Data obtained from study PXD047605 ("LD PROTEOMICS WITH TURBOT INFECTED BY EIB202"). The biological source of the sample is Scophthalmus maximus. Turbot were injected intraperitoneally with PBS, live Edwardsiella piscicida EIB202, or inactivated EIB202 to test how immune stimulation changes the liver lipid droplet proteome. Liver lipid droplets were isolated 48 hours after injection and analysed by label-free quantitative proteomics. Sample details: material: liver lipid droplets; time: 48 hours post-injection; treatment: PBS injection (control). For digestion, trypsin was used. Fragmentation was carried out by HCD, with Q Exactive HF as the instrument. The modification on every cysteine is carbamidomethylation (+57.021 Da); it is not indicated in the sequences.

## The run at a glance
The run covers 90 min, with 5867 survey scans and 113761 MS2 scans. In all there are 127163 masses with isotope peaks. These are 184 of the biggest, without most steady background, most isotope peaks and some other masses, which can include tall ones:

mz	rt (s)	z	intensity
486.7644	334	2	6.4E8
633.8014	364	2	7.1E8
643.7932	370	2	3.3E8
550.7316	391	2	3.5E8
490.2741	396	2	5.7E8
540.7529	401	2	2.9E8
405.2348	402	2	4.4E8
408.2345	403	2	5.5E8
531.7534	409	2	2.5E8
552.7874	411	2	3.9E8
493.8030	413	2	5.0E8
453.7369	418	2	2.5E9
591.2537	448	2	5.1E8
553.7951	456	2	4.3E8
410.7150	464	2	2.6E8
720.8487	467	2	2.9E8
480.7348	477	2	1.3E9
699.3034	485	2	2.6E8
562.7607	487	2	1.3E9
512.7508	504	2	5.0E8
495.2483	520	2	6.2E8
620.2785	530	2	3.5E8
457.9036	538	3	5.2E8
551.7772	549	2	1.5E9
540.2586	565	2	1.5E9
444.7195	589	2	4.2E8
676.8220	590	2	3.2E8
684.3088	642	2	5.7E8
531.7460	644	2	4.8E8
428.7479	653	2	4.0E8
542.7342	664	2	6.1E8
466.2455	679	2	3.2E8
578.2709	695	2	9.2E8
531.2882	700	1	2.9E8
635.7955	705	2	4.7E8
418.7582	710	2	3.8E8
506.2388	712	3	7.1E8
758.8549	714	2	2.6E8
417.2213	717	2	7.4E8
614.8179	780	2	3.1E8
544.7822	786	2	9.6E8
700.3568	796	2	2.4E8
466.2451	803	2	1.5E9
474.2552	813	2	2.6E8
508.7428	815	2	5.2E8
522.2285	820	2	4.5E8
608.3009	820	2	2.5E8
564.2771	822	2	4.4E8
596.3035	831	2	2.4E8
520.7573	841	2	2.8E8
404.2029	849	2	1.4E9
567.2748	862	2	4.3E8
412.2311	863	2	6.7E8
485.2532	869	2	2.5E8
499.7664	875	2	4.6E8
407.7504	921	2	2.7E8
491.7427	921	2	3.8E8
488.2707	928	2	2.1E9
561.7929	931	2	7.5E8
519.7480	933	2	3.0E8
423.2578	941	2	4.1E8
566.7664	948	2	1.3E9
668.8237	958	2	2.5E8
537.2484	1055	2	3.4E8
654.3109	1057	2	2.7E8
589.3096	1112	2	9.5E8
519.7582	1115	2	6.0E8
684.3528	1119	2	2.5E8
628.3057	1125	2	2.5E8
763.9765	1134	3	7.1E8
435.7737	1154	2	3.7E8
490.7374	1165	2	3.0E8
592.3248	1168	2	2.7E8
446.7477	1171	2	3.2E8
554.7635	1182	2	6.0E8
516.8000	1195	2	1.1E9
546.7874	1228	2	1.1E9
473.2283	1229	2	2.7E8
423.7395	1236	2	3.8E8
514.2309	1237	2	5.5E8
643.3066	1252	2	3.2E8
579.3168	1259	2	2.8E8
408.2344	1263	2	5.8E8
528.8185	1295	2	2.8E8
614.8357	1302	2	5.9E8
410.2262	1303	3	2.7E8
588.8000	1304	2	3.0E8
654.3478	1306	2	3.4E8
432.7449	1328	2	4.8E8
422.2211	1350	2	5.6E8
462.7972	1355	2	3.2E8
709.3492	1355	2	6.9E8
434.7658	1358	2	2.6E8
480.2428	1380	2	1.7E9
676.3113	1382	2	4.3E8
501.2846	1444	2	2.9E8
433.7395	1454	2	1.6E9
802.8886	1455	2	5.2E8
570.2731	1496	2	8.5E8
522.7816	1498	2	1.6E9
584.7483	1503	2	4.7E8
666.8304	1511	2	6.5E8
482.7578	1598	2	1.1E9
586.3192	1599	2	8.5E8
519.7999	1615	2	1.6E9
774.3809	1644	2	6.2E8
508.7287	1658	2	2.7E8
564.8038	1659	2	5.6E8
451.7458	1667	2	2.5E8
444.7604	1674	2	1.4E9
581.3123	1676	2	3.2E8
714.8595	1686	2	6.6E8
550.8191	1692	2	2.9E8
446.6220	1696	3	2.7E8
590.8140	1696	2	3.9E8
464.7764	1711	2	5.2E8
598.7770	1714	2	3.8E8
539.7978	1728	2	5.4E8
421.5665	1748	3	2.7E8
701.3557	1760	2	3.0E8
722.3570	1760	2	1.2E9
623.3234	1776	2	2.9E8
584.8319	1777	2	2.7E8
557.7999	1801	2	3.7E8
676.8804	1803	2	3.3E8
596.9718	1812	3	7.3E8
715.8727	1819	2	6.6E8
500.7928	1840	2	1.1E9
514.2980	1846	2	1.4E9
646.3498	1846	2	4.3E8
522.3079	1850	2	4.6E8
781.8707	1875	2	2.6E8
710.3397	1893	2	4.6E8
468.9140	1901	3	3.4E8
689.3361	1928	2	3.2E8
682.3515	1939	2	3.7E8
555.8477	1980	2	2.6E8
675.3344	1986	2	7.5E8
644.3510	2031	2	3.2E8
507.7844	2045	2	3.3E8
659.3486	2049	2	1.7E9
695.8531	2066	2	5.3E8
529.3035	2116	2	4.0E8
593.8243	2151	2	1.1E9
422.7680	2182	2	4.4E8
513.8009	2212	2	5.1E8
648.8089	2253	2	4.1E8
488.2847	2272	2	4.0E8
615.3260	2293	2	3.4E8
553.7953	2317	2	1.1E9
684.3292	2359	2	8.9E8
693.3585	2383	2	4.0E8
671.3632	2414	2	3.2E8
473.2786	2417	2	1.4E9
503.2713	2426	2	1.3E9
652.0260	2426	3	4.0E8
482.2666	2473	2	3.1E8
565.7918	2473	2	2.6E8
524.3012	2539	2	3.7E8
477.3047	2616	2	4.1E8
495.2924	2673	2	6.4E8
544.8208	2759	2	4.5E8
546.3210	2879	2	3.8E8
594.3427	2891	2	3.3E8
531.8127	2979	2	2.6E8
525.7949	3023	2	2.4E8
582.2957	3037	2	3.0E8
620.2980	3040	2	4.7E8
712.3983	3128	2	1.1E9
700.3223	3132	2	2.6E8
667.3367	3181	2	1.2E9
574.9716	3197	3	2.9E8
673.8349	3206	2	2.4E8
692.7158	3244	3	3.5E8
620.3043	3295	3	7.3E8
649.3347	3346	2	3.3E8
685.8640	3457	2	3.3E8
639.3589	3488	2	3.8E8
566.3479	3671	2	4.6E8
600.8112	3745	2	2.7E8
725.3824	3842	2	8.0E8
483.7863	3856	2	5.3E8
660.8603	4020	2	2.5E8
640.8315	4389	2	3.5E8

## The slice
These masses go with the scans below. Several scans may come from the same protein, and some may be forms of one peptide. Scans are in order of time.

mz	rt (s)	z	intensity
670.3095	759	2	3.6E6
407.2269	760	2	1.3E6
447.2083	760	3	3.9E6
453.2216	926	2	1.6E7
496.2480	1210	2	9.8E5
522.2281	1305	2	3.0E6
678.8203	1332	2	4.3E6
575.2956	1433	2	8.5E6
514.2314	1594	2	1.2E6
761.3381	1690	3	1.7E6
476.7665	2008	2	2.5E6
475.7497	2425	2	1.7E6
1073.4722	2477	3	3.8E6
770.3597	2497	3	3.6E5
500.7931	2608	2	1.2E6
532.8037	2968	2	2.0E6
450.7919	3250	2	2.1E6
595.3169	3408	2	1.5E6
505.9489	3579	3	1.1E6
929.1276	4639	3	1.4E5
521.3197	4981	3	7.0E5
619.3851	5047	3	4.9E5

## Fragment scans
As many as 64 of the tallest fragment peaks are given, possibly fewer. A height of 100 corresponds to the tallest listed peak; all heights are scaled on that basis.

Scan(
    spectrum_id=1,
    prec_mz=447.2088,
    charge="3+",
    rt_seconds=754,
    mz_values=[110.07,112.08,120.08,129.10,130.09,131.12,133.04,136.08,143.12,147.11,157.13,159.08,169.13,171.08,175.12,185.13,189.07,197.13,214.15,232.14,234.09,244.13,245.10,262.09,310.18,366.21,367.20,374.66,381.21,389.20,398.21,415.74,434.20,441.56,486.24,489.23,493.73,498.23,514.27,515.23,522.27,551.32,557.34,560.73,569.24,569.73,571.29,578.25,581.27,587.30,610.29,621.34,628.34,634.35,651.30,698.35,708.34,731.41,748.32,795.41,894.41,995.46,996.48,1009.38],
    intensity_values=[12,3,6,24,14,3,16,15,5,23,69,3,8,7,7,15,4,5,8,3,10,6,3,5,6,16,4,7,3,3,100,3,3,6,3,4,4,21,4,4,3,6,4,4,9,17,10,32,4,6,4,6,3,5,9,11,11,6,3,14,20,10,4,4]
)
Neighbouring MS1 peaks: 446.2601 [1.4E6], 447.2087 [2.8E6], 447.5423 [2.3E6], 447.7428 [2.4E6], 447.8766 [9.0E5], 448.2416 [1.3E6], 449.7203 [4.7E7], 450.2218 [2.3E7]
Shortlist:
1. ALCTGEHGFGYK	confident
Source protein: Peptidyl-prolyl cis-trans isomerase (PPIF, A0A2U9CMH9)
Fragment ions:
110.07 imm H
120.08 imm F
129.10 y1-H2O
130.09 y1-NH3
133.04 imm C(cam)
136.08 imm Y
147.11 y1
157.13 a2
159.08 int(TG)
185.13 b2
234.09 int(CT-CO)
262.09 int(CT)
310.18 y2
367.20 y3
489.23 y9-H2O^2
498.23 y9^2
514.27 y4
569.24 y10-H2O^2
569.73 y10-NH3^2
571.29 y5
578.25 y10^2
708.34 y6
894.41 y8
995.46 y9
Apparently also in the isolation window: VPM(ox)VAAYK (2+, m/z 447.74): b2 197.13, y3 381.21, y5 551.32, y6 698.35, y7 795.41

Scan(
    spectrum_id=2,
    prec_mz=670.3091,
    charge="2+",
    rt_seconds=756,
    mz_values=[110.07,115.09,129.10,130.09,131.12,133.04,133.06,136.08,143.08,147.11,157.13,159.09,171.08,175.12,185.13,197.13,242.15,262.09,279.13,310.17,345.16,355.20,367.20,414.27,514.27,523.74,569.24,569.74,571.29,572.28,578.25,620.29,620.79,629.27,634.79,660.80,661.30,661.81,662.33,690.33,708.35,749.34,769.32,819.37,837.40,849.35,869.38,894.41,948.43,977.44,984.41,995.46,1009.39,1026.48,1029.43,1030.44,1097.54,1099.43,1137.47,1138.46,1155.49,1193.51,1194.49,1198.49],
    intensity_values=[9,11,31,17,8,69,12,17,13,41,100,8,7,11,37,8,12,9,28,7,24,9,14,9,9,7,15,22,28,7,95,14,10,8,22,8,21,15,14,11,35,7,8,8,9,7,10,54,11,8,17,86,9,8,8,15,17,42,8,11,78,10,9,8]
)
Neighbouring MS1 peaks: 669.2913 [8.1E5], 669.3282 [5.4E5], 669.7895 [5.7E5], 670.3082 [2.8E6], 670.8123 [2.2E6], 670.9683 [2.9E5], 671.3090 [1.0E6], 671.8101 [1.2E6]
Same neutral mass as scan 1, in a different charge state and at about the same time. The peaks in common include that scan's y2, y3, y4, y5, y6, y8, y9 and y10^2.
Shortlist:
1. ALCTGEHGFGYK	confident
Source protein: Peptidyl-prolyl cis-trans isomerase (PPIF, A0A2U9CMH9)
Fragment ions:
110.07 imm H
129.10 y1-H2O
130.09 y1-NH3
133.04 imm C(cam)
136.08 imm Y
147.11 y1
157.13 a2
185.13 b2
262.09 int(CT)
310.17 y2
345.16 b3
367.20 y3
514.27 y4
569.24 y10-H2O^2
569.74 y10-NH3^2
571.29 y5
578.25 y10^2
634.79 y11^2
708.35 y6
769.32 b7
837.40 y7
894.41 y8
977.44 y9-H2O
995.46 y9
1030.44 b10
1137.47 y10-H2O
1138.46 y10-NH3
1155.49 y10
1193.51 b11

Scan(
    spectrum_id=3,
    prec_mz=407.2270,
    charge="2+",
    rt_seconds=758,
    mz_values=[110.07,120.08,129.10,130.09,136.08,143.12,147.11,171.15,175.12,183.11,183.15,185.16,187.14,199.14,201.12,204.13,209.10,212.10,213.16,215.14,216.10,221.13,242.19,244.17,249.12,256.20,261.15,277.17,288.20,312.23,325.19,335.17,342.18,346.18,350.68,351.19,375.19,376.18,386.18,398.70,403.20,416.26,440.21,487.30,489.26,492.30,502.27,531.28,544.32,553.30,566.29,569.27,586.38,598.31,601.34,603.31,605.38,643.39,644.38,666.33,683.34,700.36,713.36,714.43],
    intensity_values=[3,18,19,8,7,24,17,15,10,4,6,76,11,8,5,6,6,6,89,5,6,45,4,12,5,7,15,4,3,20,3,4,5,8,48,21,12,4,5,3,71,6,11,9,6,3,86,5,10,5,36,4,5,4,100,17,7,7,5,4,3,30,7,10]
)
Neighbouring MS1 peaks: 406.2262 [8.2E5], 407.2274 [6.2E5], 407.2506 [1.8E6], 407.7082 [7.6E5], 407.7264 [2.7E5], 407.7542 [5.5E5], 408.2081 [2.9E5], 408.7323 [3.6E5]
Shortlist:
1. LPNLDNK	confident
Source protein: Uncharacterized protein (SMAX5B_018451, A0A2U9C9F1)
Fragment ions:
129.10 y1-H2O
130.09 y1-NH3
147.11 y1
183.15 a2
261.15 y2
325.19 b3
350.68 y6^2
376.18 y3
489.26 y4
553.30 b5
603.31 y5
683.34 y6-NH3
700.36 y6
Apparently also in the isolation window: VLVVGGGGR (2+, m/z 407.25): y1 175.12, b2 213.16, b3 312.23, y4 346.18, y5 403.20, y6 502.27, y7 601.34, y8 714.43

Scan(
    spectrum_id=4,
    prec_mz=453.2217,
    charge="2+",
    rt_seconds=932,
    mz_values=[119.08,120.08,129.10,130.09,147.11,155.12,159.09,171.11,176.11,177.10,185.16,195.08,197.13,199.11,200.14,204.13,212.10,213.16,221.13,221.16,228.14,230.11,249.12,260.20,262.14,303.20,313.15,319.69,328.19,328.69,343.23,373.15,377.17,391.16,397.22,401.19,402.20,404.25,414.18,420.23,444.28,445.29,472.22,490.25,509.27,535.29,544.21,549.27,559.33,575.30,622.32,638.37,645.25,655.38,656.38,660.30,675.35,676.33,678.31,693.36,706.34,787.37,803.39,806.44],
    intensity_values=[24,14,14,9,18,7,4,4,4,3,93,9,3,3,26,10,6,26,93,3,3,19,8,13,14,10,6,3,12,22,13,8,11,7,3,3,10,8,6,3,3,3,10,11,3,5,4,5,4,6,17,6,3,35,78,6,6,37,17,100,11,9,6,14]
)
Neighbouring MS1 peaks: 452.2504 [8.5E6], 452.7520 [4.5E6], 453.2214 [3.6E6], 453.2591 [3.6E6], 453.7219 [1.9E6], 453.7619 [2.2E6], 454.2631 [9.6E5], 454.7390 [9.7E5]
Shortlist:
1. TQWLDDK	probable
Source protein: Peptidyl-prolyl cis-trans isomerase (PPIF, A0A2U9CMH9)
Fragment ions:
129.10 y1-H2O
130.09 y1-NH3
147.11 y1
159.09 imm W
212.10 b2-H2O
230.11 b2
262.14 y2
377.17 y3
490.25 y4
676.33 y5
787.37 y6-NH3

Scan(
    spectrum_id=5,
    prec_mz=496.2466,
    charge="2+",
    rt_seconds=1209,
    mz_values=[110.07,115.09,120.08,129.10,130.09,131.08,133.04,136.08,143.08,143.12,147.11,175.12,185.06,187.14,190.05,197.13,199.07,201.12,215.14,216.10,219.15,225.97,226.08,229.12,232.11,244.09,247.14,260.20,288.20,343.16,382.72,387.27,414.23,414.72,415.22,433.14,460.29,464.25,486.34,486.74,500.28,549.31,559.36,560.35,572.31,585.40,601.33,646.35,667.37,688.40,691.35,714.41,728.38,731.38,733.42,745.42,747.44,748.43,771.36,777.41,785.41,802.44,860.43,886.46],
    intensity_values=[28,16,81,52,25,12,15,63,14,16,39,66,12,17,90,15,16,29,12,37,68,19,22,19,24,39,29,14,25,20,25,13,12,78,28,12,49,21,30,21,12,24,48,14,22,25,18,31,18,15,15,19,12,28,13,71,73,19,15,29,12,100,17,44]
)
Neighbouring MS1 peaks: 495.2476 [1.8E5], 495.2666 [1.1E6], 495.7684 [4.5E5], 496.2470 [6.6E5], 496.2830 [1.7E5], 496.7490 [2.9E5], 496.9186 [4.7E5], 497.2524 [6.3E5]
Shortlist:
1. (ac)-M(ox)NEVSVVR	confident
Source protein: non-specific serine/threonine protein kinase (akt2, A0A2U9B693)
Fragment ions:
175.12 y1
190.05 b1
415.22 int(EVSV)
433.14 b3
460.29 y4
464.25 parent-CH4SO^2
559.36 y5
688.40 y6
785.41 y7-NH3
802.44 y7

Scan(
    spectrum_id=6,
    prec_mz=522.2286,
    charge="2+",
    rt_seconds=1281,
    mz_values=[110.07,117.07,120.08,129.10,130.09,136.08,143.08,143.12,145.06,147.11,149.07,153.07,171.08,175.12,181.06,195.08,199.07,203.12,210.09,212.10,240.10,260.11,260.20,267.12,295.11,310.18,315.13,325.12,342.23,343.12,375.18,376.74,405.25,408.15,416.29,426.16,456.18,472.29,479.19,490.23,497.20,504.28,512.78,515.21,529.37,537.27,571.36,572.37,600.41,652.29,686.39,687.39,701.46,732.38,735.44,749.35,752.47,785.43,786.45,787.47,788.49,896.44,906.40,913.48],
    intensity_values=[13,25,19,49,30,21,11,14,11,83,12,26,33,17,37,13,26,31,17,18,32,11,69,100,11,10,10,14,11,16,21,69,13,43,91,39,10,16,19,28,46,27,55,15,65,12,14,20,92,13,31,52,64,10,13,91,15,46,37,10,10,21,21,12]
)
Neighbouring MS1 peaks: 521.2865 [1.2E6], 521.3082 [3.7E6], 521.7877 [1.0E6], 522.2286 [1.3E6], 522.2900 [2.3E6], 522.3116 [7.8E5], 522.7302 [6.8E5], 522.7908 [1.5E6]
Shortlist:
1. M(ox)FPDENFK	confident
Source protein: Peptidyl-prolyl cis-trans isomerase (PPIF, A0A2U9CMH9)
Fragment ions:
120.08 imm F
129.10 y1-H2O
130.09 y1-NH3
147.11 y1
267.12 a2
295.11 b2
375.18 y6^2
490.23 parent-CH4SO^2
537.27 y4
652.29 y5
749.35 y6

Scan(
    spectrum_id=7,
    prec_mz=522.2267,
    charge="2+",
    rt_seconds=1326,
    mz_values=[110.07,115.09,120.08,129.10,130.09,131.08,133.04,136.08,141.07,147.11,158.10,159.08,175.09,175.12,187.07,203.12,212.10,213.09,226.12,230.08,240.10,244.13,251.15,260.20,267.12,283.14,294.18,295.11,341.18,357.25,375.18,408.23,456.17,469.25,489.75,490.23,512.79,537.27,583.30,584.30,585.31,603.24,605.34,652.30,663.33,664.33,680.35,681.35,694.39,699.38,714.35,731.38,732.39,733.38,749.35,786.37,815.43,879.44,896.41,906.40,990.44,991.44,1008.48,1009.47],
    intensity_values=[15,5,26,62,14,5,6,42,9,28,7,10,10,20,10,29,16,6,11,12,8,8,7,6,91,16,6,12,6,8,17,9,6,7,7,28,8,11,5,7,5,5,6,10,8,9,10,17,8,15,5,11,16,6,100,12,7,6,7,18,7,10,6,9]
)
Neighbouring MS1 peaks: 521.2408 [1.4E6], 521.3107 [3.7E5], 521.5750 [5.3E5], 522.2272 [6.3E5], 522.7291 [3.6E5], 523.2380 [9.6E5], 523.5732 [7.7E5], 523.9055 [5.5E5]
The same precursor as scan 6. Recurring here: scan 6's b2, y1, y4, y5, y6 and y6^2.
Shortlist:
1. M(ox)FPDENFK	confident
Source protein: Peptidyl-prolyl cis-trans isomerase (PPIF, A0A2U9CMH9)
Fragment ions:
120.08 imm F
129.10 y1-H2O
130.09 y1-NH3
147.11 y1
267.12 a2
294.18 y2
295.11 b2
375.18 y6^2
408.23 y3
490.23 parent-CH4SO^2
537.27 y4
603.24 int(PDENF)
652.30 y5
749.35 y6
896.41 y7

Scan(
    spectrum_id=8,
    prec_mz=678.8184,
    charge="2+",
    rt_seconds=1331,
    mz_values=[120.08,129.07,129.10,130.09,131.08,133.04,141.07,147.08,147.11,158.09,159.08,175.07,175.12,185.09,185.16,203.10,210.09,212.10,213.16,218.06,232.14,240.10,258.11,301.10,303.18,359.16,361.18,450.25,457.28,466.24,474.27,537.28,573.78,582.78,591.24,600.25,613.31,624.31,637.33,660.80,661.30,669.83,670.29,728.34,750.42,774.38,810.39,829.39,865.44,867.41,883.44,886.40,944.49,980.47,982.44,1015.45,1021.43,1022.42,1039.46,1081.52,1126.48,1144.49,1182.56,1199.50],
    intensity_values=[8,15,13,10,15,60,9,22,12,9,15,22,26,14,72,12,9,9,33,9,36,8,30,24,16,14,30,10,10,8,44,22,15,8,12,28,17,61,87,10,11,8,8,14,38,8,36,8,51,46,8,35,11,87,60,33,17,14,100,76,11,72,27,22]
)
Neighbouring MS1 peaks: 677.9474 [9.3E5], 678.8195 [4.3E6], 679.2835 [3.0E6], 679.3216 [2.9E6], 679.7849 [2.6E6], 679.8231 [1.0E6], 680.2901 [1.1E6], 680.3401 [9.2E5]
Shortlist:
1. VIEEGTDFYQR	probable
Source protein: Uncharacterized protein (SMAX5B_018451, A0A2U9C9F1)
Fragment ions:
120.08 imm F
158.09 y1-NH3
175.12 y1
185.16 a2
213.16 b2
303.18 y2
466.24 y3
613.31 y4
728.34 y5
829.39 y6
886.40 y7
1015.45 y8
1126.48 y9-H2O
1144.49 y9

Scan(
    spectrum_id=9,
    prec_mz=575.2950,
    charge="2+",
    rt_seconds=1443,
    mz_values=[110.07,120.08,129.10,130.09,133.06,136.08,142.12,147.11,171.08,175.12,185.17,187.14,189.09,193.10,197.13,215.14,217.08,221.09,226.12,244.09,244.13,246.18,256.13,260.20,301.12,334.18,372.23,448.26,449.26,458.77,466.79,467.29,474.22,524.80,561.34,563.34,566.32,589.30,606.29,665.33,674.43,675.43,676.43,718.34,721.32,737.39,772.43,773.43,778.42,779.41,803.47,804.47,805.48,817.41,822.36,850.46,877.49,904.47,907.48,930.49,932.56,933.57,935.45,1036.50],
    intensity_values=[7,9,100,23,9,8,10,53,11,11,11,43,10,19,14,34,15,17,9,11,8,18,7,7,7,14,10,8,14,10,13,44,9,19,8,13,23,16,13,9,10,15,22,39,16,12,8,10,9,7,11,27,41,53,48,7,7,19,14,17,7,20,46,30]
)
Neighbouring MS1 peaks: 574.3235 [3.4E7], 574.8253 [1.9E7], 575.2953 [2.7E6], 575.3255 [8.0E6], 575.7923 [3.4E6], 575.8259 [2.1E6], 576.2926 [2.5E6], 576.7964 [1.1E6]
Shortlist:
1. ITITDCGELK	confident
Source protein: Peptidyl-prolyl cis-trans isomerase (PPIF, A0A2U9CMH9)
Fragment ions:
129.10 y1-H2O
130.09 y1-NH3
147.11 y1
187.14 a2
197.13 b2-H2O
215.14 b2
260.20 y2
606.29 y5
721.32 y6
822.36 y7
935.45 y8
1036.50 y9
Apparently also in the isolation window: TDKELIAMVK (2+, m/z 574.32): b2 217.08, y2 246.18, b4 474.22, y5 561.34, y6 674.43, y7 803.47

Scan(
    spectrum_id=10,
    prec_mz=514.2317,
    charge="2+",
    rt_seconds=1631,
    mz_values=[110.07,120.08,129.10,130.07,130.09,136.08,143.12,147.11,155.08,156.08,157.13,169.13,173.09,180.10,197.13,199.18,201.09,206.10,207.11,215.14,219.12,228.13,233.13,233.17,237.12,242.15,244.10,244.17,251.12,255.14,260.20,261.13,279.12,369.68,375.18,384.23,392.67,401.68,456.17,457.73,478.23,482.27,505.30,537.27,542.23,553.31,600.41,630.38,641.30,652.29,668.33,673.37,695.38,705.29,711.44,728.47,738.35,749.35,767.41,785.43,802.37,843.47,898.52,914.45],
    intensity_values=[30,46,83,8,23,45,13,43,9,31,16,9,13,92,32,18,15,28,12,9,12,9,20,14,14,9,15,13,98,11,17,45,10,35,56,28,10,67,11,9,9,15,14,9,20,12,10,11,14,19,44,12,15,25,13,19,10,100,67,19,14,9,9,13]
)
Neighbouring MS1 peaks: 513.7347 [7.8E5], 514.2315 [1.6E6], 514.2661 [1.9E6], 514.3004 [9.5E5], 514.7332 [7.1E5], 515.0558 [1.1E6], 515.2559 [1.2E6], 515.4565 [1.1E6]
Compared with scan 7, this peptide measures about 15.99 Da lighter. The peaks in common include that scan's y1, y4, y5, y6 and y6^2. Moved by the same mass: scan 7's b2 to 279.12.
Shortlist:
1. MFPDENFK	confident
Source protein: Peptidyl-prolyl cis-trans isomerase (PPIF, A0A2U9CMH9)
Fragment ions:
120.08 imm F
129.10 y1-H2O
130.09 y1-NH3
147.11 y1
251.12 a2
279.12 b2
375.18 y6^2
456.17 int(PDEN)
537.27 y4
652.29 y5
749.35 y6

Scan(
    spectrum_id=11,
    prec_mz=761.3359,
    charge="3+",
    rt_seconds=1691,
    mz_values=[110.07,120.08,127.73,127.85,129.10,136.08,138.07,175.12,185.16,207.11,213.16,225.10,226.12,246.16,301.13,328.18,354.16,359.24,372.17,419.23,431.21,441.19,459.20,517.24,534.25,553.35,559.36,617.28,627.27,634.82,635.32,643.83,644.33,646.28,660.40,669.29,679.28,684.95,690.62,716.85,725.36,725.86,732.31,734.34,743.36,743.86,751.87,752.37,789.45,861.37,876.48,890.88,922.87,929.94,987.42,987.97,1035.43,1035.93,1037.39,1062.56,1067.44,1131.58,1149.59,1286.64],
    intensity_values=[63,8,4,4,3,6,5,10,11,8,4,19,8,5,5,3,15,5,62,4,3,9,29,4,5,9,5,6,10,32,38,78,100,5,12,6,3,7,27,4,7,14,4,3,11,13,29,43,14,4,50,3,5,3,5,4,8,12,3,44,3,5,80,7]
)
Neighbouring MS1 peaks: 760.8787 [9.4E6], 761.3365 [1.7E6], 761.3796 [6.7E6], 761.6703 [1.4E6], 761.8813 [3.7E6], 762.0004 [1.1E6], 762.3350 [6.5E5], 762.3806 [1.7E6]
Shortlist:
1. VIPQFM(ox)CQGGDFTNHN(deam)GTGGK	possible
Source protein: Peptidyl-prolyl cis-trans isomerase (PPIF, A0A2U9CMH9), if the peptide is right
Fragment ions:
110.07 imm H
120.08 imm F
129.10 y1-H2O
185.16 a2
213.16 b2
419.23 y5
517.24 y10^2
534.25 y6
690.62 y19^3
890.88 y17-CH4SO^2
922.87 y17^2
1035.43 y19^2
1035.93 y19^2 isotope

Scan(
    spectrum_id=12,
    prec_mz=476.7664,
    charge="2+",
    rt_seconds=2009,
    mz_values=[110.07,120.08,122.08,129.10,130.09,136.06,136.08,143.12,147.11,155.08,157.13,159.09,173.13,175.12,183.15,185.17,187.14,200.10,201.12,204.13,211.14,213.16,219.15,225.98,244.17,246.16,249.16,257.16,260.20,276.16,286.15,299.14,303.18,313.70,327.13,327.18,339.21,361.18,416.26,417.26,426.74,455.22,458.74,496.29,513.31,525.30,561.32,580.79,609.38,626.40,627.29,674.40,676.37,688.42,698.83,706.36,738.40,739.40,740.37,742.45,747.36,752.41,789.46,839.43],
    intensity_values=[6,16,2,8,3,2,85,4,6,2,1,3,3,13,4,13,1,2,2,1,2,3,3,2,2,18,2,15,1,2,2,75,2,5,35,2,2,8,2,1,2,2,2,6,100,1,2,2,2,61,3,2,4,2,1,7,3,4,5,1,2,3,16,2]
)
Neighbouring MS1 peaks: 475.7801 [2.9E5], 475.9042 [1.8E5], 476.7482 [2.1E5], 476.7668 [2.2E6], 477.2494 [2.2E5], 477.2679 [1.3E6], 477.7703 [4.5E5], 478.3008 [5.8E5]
Shortlist:
1. YYLPLQR	confident
Source protein: Uncharacterized protein (SMAX5B_018451, A0A2U9C9F1)
Fragment ions:
136.08 imm Y
175.12 y1
183.15 int(LP-CO)
211.14 int(LP)
257.16 y4^2
286.15 y2-NH3
299.14 a2
303.18 y2
313.70 y5^2
327.13 b2
416.26 y3
496.29 y4-NH3
513.31 y4
609.38 y5-NH3
626.40 y5
789.46 y6

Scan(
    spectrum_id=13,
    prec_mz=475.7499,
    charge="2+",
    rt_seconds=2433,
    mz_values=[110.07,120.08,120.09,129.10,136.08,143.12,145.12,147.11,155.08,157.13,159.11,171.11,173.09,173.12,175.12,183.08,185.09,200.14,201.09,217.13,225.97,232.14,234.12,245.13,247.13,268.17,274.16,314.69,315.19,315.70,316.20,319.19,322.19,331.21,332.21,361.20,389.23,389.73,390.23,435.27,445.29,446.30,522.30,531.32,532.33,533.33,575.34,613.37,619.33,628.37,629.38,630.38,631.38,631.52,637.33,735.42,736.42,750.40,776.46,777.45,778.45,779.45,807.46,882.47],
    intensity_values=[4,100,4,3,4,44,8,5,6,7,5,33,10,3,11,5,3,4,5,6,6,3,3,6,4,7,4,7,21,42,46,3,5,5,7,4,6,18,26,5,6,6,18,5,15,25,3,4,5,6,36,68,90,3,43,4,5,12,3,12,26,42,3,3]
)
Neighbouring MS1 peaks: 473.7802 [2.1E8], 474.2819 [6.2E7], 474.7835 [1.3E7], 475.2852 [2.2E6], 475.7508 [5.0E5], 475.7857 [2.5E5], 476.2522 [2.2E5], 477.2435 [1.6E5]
Shortlist:
1. EAIDSLFR	confident
Source protein: Uncharacterized protein (SMAX5B_018451, A0A2U9C9F1)
Fragment ions:
120.08 imm F
173.09 a2
175.12 y1
183.08 b2-H2O
201.09 b2
322.19 y2
435.27 y3
522.30 y4
619.33 y5-H2O
637.33 y5

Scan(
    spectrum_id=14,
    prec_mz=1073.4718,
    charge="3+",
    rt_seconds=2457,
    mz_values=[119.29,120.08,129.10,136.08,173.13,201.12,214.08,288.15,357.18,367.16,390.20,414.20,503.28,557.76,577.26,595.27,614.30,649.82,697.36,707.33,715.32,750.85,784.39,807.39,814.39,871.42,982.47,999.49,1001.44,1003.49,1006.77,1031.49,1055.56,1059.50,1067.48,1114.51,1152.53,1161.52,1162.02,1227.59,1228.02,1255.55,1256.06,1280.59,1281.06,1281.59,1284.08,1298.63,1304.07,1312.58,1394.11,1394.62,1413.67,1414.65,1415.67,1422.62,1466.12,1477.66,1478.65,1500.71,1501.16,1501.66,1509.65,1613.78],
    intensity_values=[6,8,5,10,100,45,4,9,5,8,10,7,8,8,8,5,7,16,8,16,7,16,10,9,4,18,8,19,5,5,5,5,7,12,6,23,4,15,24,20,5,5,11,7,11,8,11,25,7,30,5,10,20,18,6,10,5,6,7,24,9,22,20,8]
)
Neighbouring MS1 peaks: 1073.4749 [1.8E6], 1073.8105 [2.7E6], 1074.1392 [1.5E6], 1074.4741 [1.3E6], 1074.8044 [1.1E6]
Shortlist: unassigned

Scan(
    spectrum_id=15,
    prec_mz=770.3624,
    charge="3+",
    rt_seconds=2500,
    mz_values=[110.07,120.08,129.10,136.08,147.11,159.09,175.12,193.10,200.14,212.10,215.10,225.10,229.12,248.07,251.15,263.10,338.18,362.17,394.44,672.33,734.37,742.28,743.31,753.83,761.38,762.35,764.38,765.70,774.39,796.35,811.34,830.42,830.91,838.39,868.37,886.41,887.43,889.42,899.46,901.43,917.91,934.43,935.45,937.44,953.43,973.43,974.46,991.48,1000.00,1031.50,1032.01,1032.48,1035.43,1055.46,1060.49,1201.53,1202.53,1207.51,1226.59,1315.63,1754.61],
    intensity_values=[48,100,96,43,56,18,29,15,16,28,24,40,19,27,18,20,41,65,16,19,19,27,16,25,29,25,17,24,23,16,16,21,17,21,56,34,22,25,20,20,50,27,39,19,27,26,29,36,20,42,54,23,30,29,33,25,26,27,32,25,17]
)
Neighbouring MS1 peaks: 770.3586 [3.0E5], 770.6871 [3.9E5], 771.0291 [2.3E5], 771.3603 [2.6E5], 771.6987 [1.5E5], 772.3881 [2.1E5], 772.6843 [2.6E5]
Shortlist: no peptide assigned

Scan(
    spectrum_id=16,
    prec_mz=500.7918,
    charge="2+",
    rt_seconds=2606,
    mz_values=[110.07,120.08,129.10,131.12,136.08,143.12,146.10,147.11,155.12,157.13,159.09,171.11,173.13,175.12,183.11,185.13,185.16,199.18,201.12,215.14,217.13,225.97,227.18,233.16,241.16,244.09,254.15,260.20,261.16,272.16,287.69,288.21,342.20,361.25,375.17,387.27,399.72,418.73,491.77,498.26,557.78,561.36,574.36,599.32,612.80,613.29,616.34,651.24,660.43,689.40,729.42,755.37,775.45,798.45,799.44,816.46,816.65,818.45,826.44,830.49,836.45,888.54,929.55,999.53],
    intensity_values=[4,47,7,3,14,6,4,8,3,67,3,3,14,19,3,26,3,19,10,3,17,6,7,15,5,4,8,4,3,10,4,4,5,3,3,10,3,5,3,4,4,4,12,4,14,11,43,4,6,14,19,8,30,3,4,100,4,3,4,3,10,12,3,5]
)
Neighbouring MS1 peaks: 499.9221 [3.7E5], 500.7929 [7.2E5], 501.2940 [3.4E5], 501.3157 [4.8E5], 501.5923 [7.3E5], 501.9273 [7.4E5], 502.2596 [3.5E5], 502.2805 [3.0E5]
Shortlist:
1. ALSLNDVIR	confident
Source protein: Uncharacterized protein (SMAX5B_018451, A0A2U9C9F1)
Fragment ions:
157.13 a2
173.13 int(LS-CO)
175.12 y1
183.11 int(LS-H2O)
185.13 b2
201.12 int(LS)
254.15 b3-H2O
272.16 b3
288.21 y2
387.27 y3
399.72 y7-H2O^2
599.32 y5-NH3
616.34 y5
729.42 y6
798.45 y7-H2O
799.44 y7-NH3
816.46 y7
929.55 y8
Apparently also in the isolation window: ILDVTVTIK (2+, m/z 501.32): y1 147.11, b2 227.18, y2 260.20, b3 342.20, y3 361.25, y5 561.36, y6 660.43, y7 775.45, y8 888.54

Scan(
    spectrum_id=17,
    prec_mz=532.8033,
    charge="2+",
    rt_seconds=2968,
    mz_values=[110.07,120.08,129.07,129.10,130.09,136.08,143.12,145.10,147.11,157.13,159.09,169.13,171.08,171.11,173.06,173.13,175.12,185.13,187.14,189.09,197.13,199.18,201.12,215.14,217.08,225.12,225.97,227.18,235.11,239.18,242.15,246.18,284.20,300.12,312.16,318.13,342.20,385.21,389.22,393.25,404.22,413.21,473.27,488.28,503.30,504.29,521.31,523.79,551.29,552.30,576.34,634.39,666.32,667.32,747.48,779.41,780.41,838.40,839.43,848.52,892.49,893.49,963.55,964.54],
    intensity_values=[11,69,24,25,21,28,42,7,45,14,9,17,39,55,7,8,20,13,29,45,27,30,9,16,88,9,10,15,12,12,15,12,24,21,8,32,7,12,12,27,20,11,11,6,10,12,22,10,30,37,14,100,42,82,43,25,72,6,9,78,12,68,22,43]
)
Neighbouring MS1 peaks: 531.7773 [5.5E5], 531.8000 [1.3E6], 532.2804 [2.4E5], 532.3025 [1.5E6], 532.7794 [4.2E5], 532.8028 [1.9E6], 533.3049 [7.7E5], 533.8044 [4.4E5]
Shortlist:
1. TDTILQFVK	confident
Source protein: Uncharacterized protein (SMAX5B_018451, A0A2U9C9F1)
Fragment ions:
120.08 imm F
129.10 y1-H2O
130.09 y1-NH3
147.11 y1
189.09 a2
217.08 b2
246.18 y2
300.12 b3-H2O
318.13 b3
389.22 int(LQF)
393.25 y3
413.21 b4-H2O
473.27 y8-H2O^2
488.28 int(LQFV)
503.30 y4-H2O
504.29 y4-NH3
521.31 y4
634.39 y5
747.48 y6
848.52 y7
963.55 y8
Apparently also in the isolation window: VALLDFGATR (2+, m/z 531.80): b2 171.11, y1 175.12, b3 284.20, y4 404.22, y5 551.29, y6 666.32, y7 779.41, y8 892.49

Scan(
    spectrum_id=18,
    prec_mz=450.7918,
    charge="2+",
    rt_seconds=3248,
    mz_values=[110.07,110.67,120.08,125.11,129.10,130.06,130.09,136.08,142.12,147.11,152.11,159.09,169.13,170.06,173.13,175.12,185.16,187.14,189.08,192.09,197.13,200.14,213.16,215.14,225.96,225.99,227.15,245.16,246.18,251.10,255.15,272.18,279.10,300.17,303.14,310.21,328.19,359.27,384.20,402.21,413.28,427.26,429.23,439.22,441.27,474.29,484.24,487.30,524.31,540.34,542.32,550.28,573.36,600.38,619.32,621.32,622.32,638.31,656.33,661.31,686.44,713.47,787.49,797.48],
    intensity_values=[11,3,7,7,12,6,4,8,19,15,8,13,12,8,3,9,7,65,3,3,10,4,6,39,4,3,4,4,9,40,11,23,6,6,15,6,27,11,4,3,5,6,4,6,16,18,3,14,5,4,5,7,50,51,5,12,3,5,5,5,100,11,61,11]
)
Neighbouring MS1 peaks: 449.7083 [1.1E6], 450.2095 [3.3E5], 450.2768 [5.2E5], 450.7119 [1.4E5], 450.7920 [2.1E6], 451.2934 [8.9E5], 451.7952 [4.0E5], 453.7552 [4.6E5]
Shortlist:
1. LTIVDLVK	confident
Source protein: Uncharacterized protein (SMAX5B_018451, A0A2U9C9F1)
Fragment ions:
129.10 y1-H2O
130.09 y1-NH3
147.11 y1
185.16 int(IV-CO)
187.14 a2
197.13 b2-H2O
213.16 int(IV)
215.14 b2
246.18 y2
310.21 b3-H2O
328.19 int(IVD)
359.27 y3
427.26 int(VDLV)
429.23 int(TIVD)
441.27 int(IVDL)
474.29 y4
524.31 b5-H2O
542.32 b5
573.36 y5
686.44 y6
787.49 y7

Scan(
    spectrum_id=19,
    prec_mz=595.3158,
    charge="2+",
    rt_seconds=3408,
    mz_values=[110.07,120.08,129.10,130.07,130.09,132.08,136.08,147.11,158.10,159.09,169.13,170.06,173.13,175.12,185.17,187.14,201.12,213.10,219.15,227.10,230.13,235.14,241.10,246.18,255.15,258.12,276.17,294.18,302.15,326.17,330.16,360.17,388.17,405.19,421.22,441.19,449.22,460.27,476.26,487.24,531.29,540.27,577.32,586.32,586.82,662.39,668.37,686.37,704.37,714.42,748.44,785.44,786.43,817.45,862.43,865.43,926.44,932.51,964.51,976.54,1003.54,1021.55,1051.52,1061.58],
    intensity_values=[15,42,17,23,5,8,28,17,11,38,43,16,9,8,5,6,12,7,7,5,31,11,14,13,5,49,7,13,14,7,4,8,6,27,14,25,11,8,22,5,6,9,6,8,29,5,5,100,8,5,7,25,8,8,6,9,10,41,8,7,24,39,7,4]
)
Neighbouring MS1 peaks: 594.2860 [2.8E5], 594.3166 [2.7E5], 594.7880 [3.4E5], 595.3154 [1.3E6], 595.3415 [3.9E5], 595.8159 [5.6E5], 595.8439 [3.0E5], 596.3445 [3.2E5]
Shortlist:
1. WAFVPEVDVK	confident
Source protein: Uncharacterized protein (SMAX5B_018451, A0A2U9C9F1)
Fragment ions:
120.08 imm F
129.10 y1-H2O
130.09 y1-NH3
147.11 y1
159.09 imm W
227.10 int(PE)
230.13 a2
246.18 y2
258.12 b2
326.17 int(VPE)
405.19 b3
441.19 int(PEVD)
460.27 y4
540.27 int(PEVDV)
668.37 y6-H2O
686.37 y6
785.44 y7
926.44 b8-H2O
932.51 y8
1003.54 y9

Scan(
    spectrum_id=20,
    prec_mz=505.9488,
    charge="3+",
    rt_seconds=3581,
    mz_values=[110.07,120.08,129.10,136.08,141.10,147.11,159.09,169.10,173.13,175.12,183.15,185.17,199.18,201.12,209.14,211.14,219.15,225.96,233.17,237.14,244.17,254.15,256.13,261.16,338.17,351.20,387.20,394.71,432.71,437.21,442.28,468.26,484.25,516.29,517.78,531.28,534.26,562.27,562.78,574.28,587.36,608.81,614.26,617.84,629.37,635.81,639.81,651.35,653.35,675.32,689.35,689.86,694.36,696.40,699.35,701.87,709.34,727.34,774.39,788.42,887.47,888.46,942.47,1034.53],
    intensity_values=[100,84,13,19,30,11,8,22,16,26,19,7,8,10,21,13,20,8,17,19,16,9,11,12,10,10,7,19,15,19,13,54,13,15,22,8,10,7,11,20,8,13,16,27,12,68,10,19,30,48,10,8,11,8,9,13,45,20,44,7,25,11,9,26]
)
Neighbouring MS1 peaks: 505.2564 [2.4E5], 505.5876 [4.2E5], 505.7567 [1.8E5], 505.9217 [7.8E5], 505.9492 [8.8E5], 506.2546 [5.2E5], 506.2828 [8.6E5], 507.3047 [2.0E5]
Shortlist:
1. LPASIFIVTHFDR	confident
Source protein: Uncharacterized protein (SMAX5B_018451, A0A2U9C9F1)
Fragment ions:
110.07 imm H
120.08 imm F
141.10 int(PA-CO)
169.10 int(PA)
173.13 int(SI-CO)
175.12 y1
183.15 a2
201.12 int(SI)
211.14 b2
233.17 int(IF-CO)
256.13 int(PAS)
261.16 int(IF)
338.17 y5^2
351.20 b4-H2O
437.21 y3
468.26 y12^3
516.29 int(PASIF)
517.78 y8^2
574.28 y4
617.84 y10^2
629.37 b6
653.35 y11^2
675.32 y5
701.87 y12^2
774.39 y6
887.47 y7
1034.53 y8

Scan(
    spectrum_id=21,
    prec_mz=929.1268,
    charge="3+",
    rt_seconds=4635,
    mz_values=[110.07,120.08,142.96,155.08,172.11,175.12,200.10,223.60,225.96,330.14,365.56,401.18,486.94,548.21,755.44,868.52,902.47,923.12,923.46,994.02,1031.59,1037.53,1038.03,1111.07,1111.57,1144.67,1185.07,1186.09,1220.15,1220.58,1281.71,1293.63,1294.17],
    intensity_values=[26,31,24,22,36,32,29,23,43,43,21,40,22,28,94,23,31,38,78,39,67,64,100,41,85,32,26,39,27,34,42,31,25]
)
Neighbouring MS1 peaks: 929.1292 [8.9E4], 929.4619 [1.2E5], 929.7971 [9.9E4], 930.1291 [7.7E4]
Shortlist:
1. QAFAM(ox)FSGELDQYHLYLPLIQER	probable
Source protein: Uncharacterized protein (SMAX5B_018451, A0A2U9C9F1)
Fragment ions:
110.07 imm H
120.08 imm F
172.11 a2
175.12 y1
200.10 b2
330.14 b3-NH3
401.18 b4-NH3
548.21 b5-NH3
755.44 y6
868.52 y7
923.12 parent-H2O^3
923.46 parent-NH3^3
994.02 y16^2
1031.59 y8
1037.53 y17^2
1038.03 y17^2 isotope
1111.07 y18^2
1111.57 y18^2 isotope
1144.67 y9
1281.71 y10
1293.63 y21^2

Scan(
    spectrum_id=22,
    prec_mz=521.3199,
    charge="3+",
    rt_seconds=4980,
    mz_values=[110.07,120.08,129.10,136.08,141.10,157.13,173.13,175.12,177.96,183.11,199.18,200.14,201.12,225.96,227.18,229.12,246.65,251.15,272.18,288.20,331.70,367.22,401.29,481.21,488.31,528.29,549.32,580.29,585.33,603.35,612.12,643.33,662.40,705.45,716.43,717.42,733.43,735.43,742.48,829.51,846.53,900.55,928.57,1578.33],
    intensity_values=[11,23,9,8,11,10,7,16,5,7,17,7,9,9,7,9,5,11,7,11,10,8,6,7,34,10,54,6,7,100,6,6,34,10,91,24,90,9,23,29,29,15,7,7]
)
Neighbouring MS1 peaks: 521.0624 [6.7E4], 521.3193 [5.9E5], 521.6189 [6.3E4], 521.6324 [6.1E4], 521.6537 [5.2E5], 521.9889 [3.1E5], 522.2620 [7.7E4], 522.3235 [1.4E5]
Shortlist:
1. HLLQGLALLDSLLR	confident
Source protein: Uncharacterized protein (SMAX5B_018451, A0A2U9C9F1)
Fragment ions:
110.07 imm H
173.13 int(SL-CO)
175.12 y1
183.11 int(SL-H2O)
199.18 int(LL-CO)
201.12 int(SL)
227.18 int(LL)
229.12 int(LD)
246.65 b4^2
251.15 b2
288.20 y2
331.70 b6^2
367.22 b7^2
401.29 y3
488.31 y4
549.32 b5
585.33 y5-H2O
603.35 y5
662.40 b6
716.43 y6
733.43 b7
829.51 y7
846.53 b8
900.55 y8

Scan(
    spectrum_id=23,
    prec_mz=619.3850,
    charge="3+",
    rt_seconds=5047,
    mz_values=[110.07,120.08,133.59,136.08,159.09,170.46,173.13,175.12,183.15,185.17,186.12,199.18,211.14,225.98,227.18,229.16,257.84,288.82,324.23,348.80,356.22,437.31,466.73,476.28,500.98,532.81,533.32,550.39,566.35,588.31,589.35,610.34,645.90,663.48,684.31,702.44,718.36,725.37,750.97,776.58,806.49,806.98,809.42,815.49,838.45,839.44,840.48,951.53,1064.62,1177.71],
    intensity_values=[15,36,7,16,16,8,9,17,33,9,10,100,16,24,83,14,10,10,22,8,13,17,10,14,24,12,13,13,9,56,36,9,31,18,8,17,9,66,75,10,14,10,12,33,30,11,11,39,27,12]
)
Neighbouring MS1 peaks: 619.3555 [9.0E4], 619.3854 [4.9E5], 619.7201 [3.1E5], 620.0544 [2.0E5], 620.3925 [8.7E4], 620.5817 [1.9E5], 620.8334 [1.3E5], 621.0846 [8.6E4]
Shortlist:
1. ILEPILLLLLHPSTQR	confident
Source protein: Uncharacterized protein (SMAX5B_018451, A0A2U9C9F1)
Fragment ions:
110.07 imm H
175.12 y1
183.15 int(PI-CO)
199.18 a2
211.14 int(PI)
227.18 b2
356.22 b3
437.31 int(PILL)
476.28 y8^2
500.98 y13^3
532.81 y9^2
533.32 y9^2 isotope
550.39 int(PILLL)
566.35 b5
588.31 y5
589.35 y10^2
645.90 y11^2
663.48 int(PILLLL)
702.44 y12^2
725.37 y6
750.97 y13^2
806.49 y14-H2O^2
806.98 y14-NH3^2
815.49 y14^2
838.45 y7
951.53 y8
1064.62 y9
1177.71 y10

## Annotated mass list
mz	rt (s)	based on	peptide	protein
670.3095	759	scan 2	ALCTGEHGFGYK	PPIF
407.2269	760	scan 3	LPNLDNK	Uncharacterized protein (A0A2U9C9F1)
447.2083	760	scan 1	ALCTGEHGFGYK	PPIF
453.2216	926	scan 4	TQWLDDK	PPIF
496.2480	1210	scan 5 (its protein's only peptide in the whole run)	(ac)-M(ox)NEVSVVR	akt2 (rests on one peptide)
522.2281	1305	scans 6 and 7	M(ox)FPDENFK	PPIF
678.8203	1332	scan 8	VIEEGTDFYQR	Uncharacterized protein (A0A2U9C9F1)
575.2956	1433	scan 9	ITITDCGELK	PPIF
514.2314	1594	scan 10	MFPDENFK	PPIF
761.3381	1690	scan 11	VIPQFM(ox)CQGGDFTNHN(deam)GTGGK (only a guess)	PPIF, if the peptide is right
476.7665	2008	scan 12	YYLPLQR	Uncharacterized protein (A0A2U9C9F1)
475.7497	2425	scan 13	EAIDSLFR	Uncharacterized protein (A0A2U9C9F1)
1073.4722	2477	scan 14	unknown	-
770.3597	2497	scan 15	unknown	-
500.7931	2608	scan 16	ALSLNDVIR	Uncharacterized protein (A0A2U9C9F1)
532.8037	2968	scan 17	TDTILQFVK	Uncharacterized protein (A0A2U9C9F1)
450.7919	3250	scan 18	LTIVDLVK	Uncharacterized protein (A0A2U9C9F1)
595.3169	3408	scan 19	WAFVPEVDVK	Uncharacterized protein (A0A2U9C9F1)
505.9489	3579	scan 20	LPASIFIVTHFDR	Uncharacterized protein (A0A2U9C9F1)
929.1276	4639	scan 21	QAFAM(ox)FSGELDQYHLYLPLIQER	Uncharacterized protein (A0A2U9C9F1)
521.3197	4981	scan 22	HLLQGLALLDSLLR	Uncharacterized protein (A0A2U9C9F1)
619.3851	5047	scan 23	ILEPILLLLLHPSTQR	Uncharacterized protein (A0A2U9C9F1)

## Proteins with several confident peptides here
- Scans 1, 2, 4, 6, 7, 9 and 10: 4 peptides of Peptidyl-prolyl cis-trans isomerase (PPIF, A0A2U9CMH9). These scans cover residues 66-77, 110-117, 147-153 and 184-193 of its 193 residues. Scan 11 may belong here too.
- Scans 3, 8, 12, 13, 16, 17, 18, 19, 20, 21, 22 and 23: 12 peptides of Uncharacterized protein (SMAX5B_018451, A0A2U9C9F1). These scans cover residues 132-138, 197-209, 869-879, 990-1014, 1183-1190, 1203-1216, 1701-1708, 1715-1723, 1799-1805, 2022-2044 and 2158-2167 of its 2284 residues.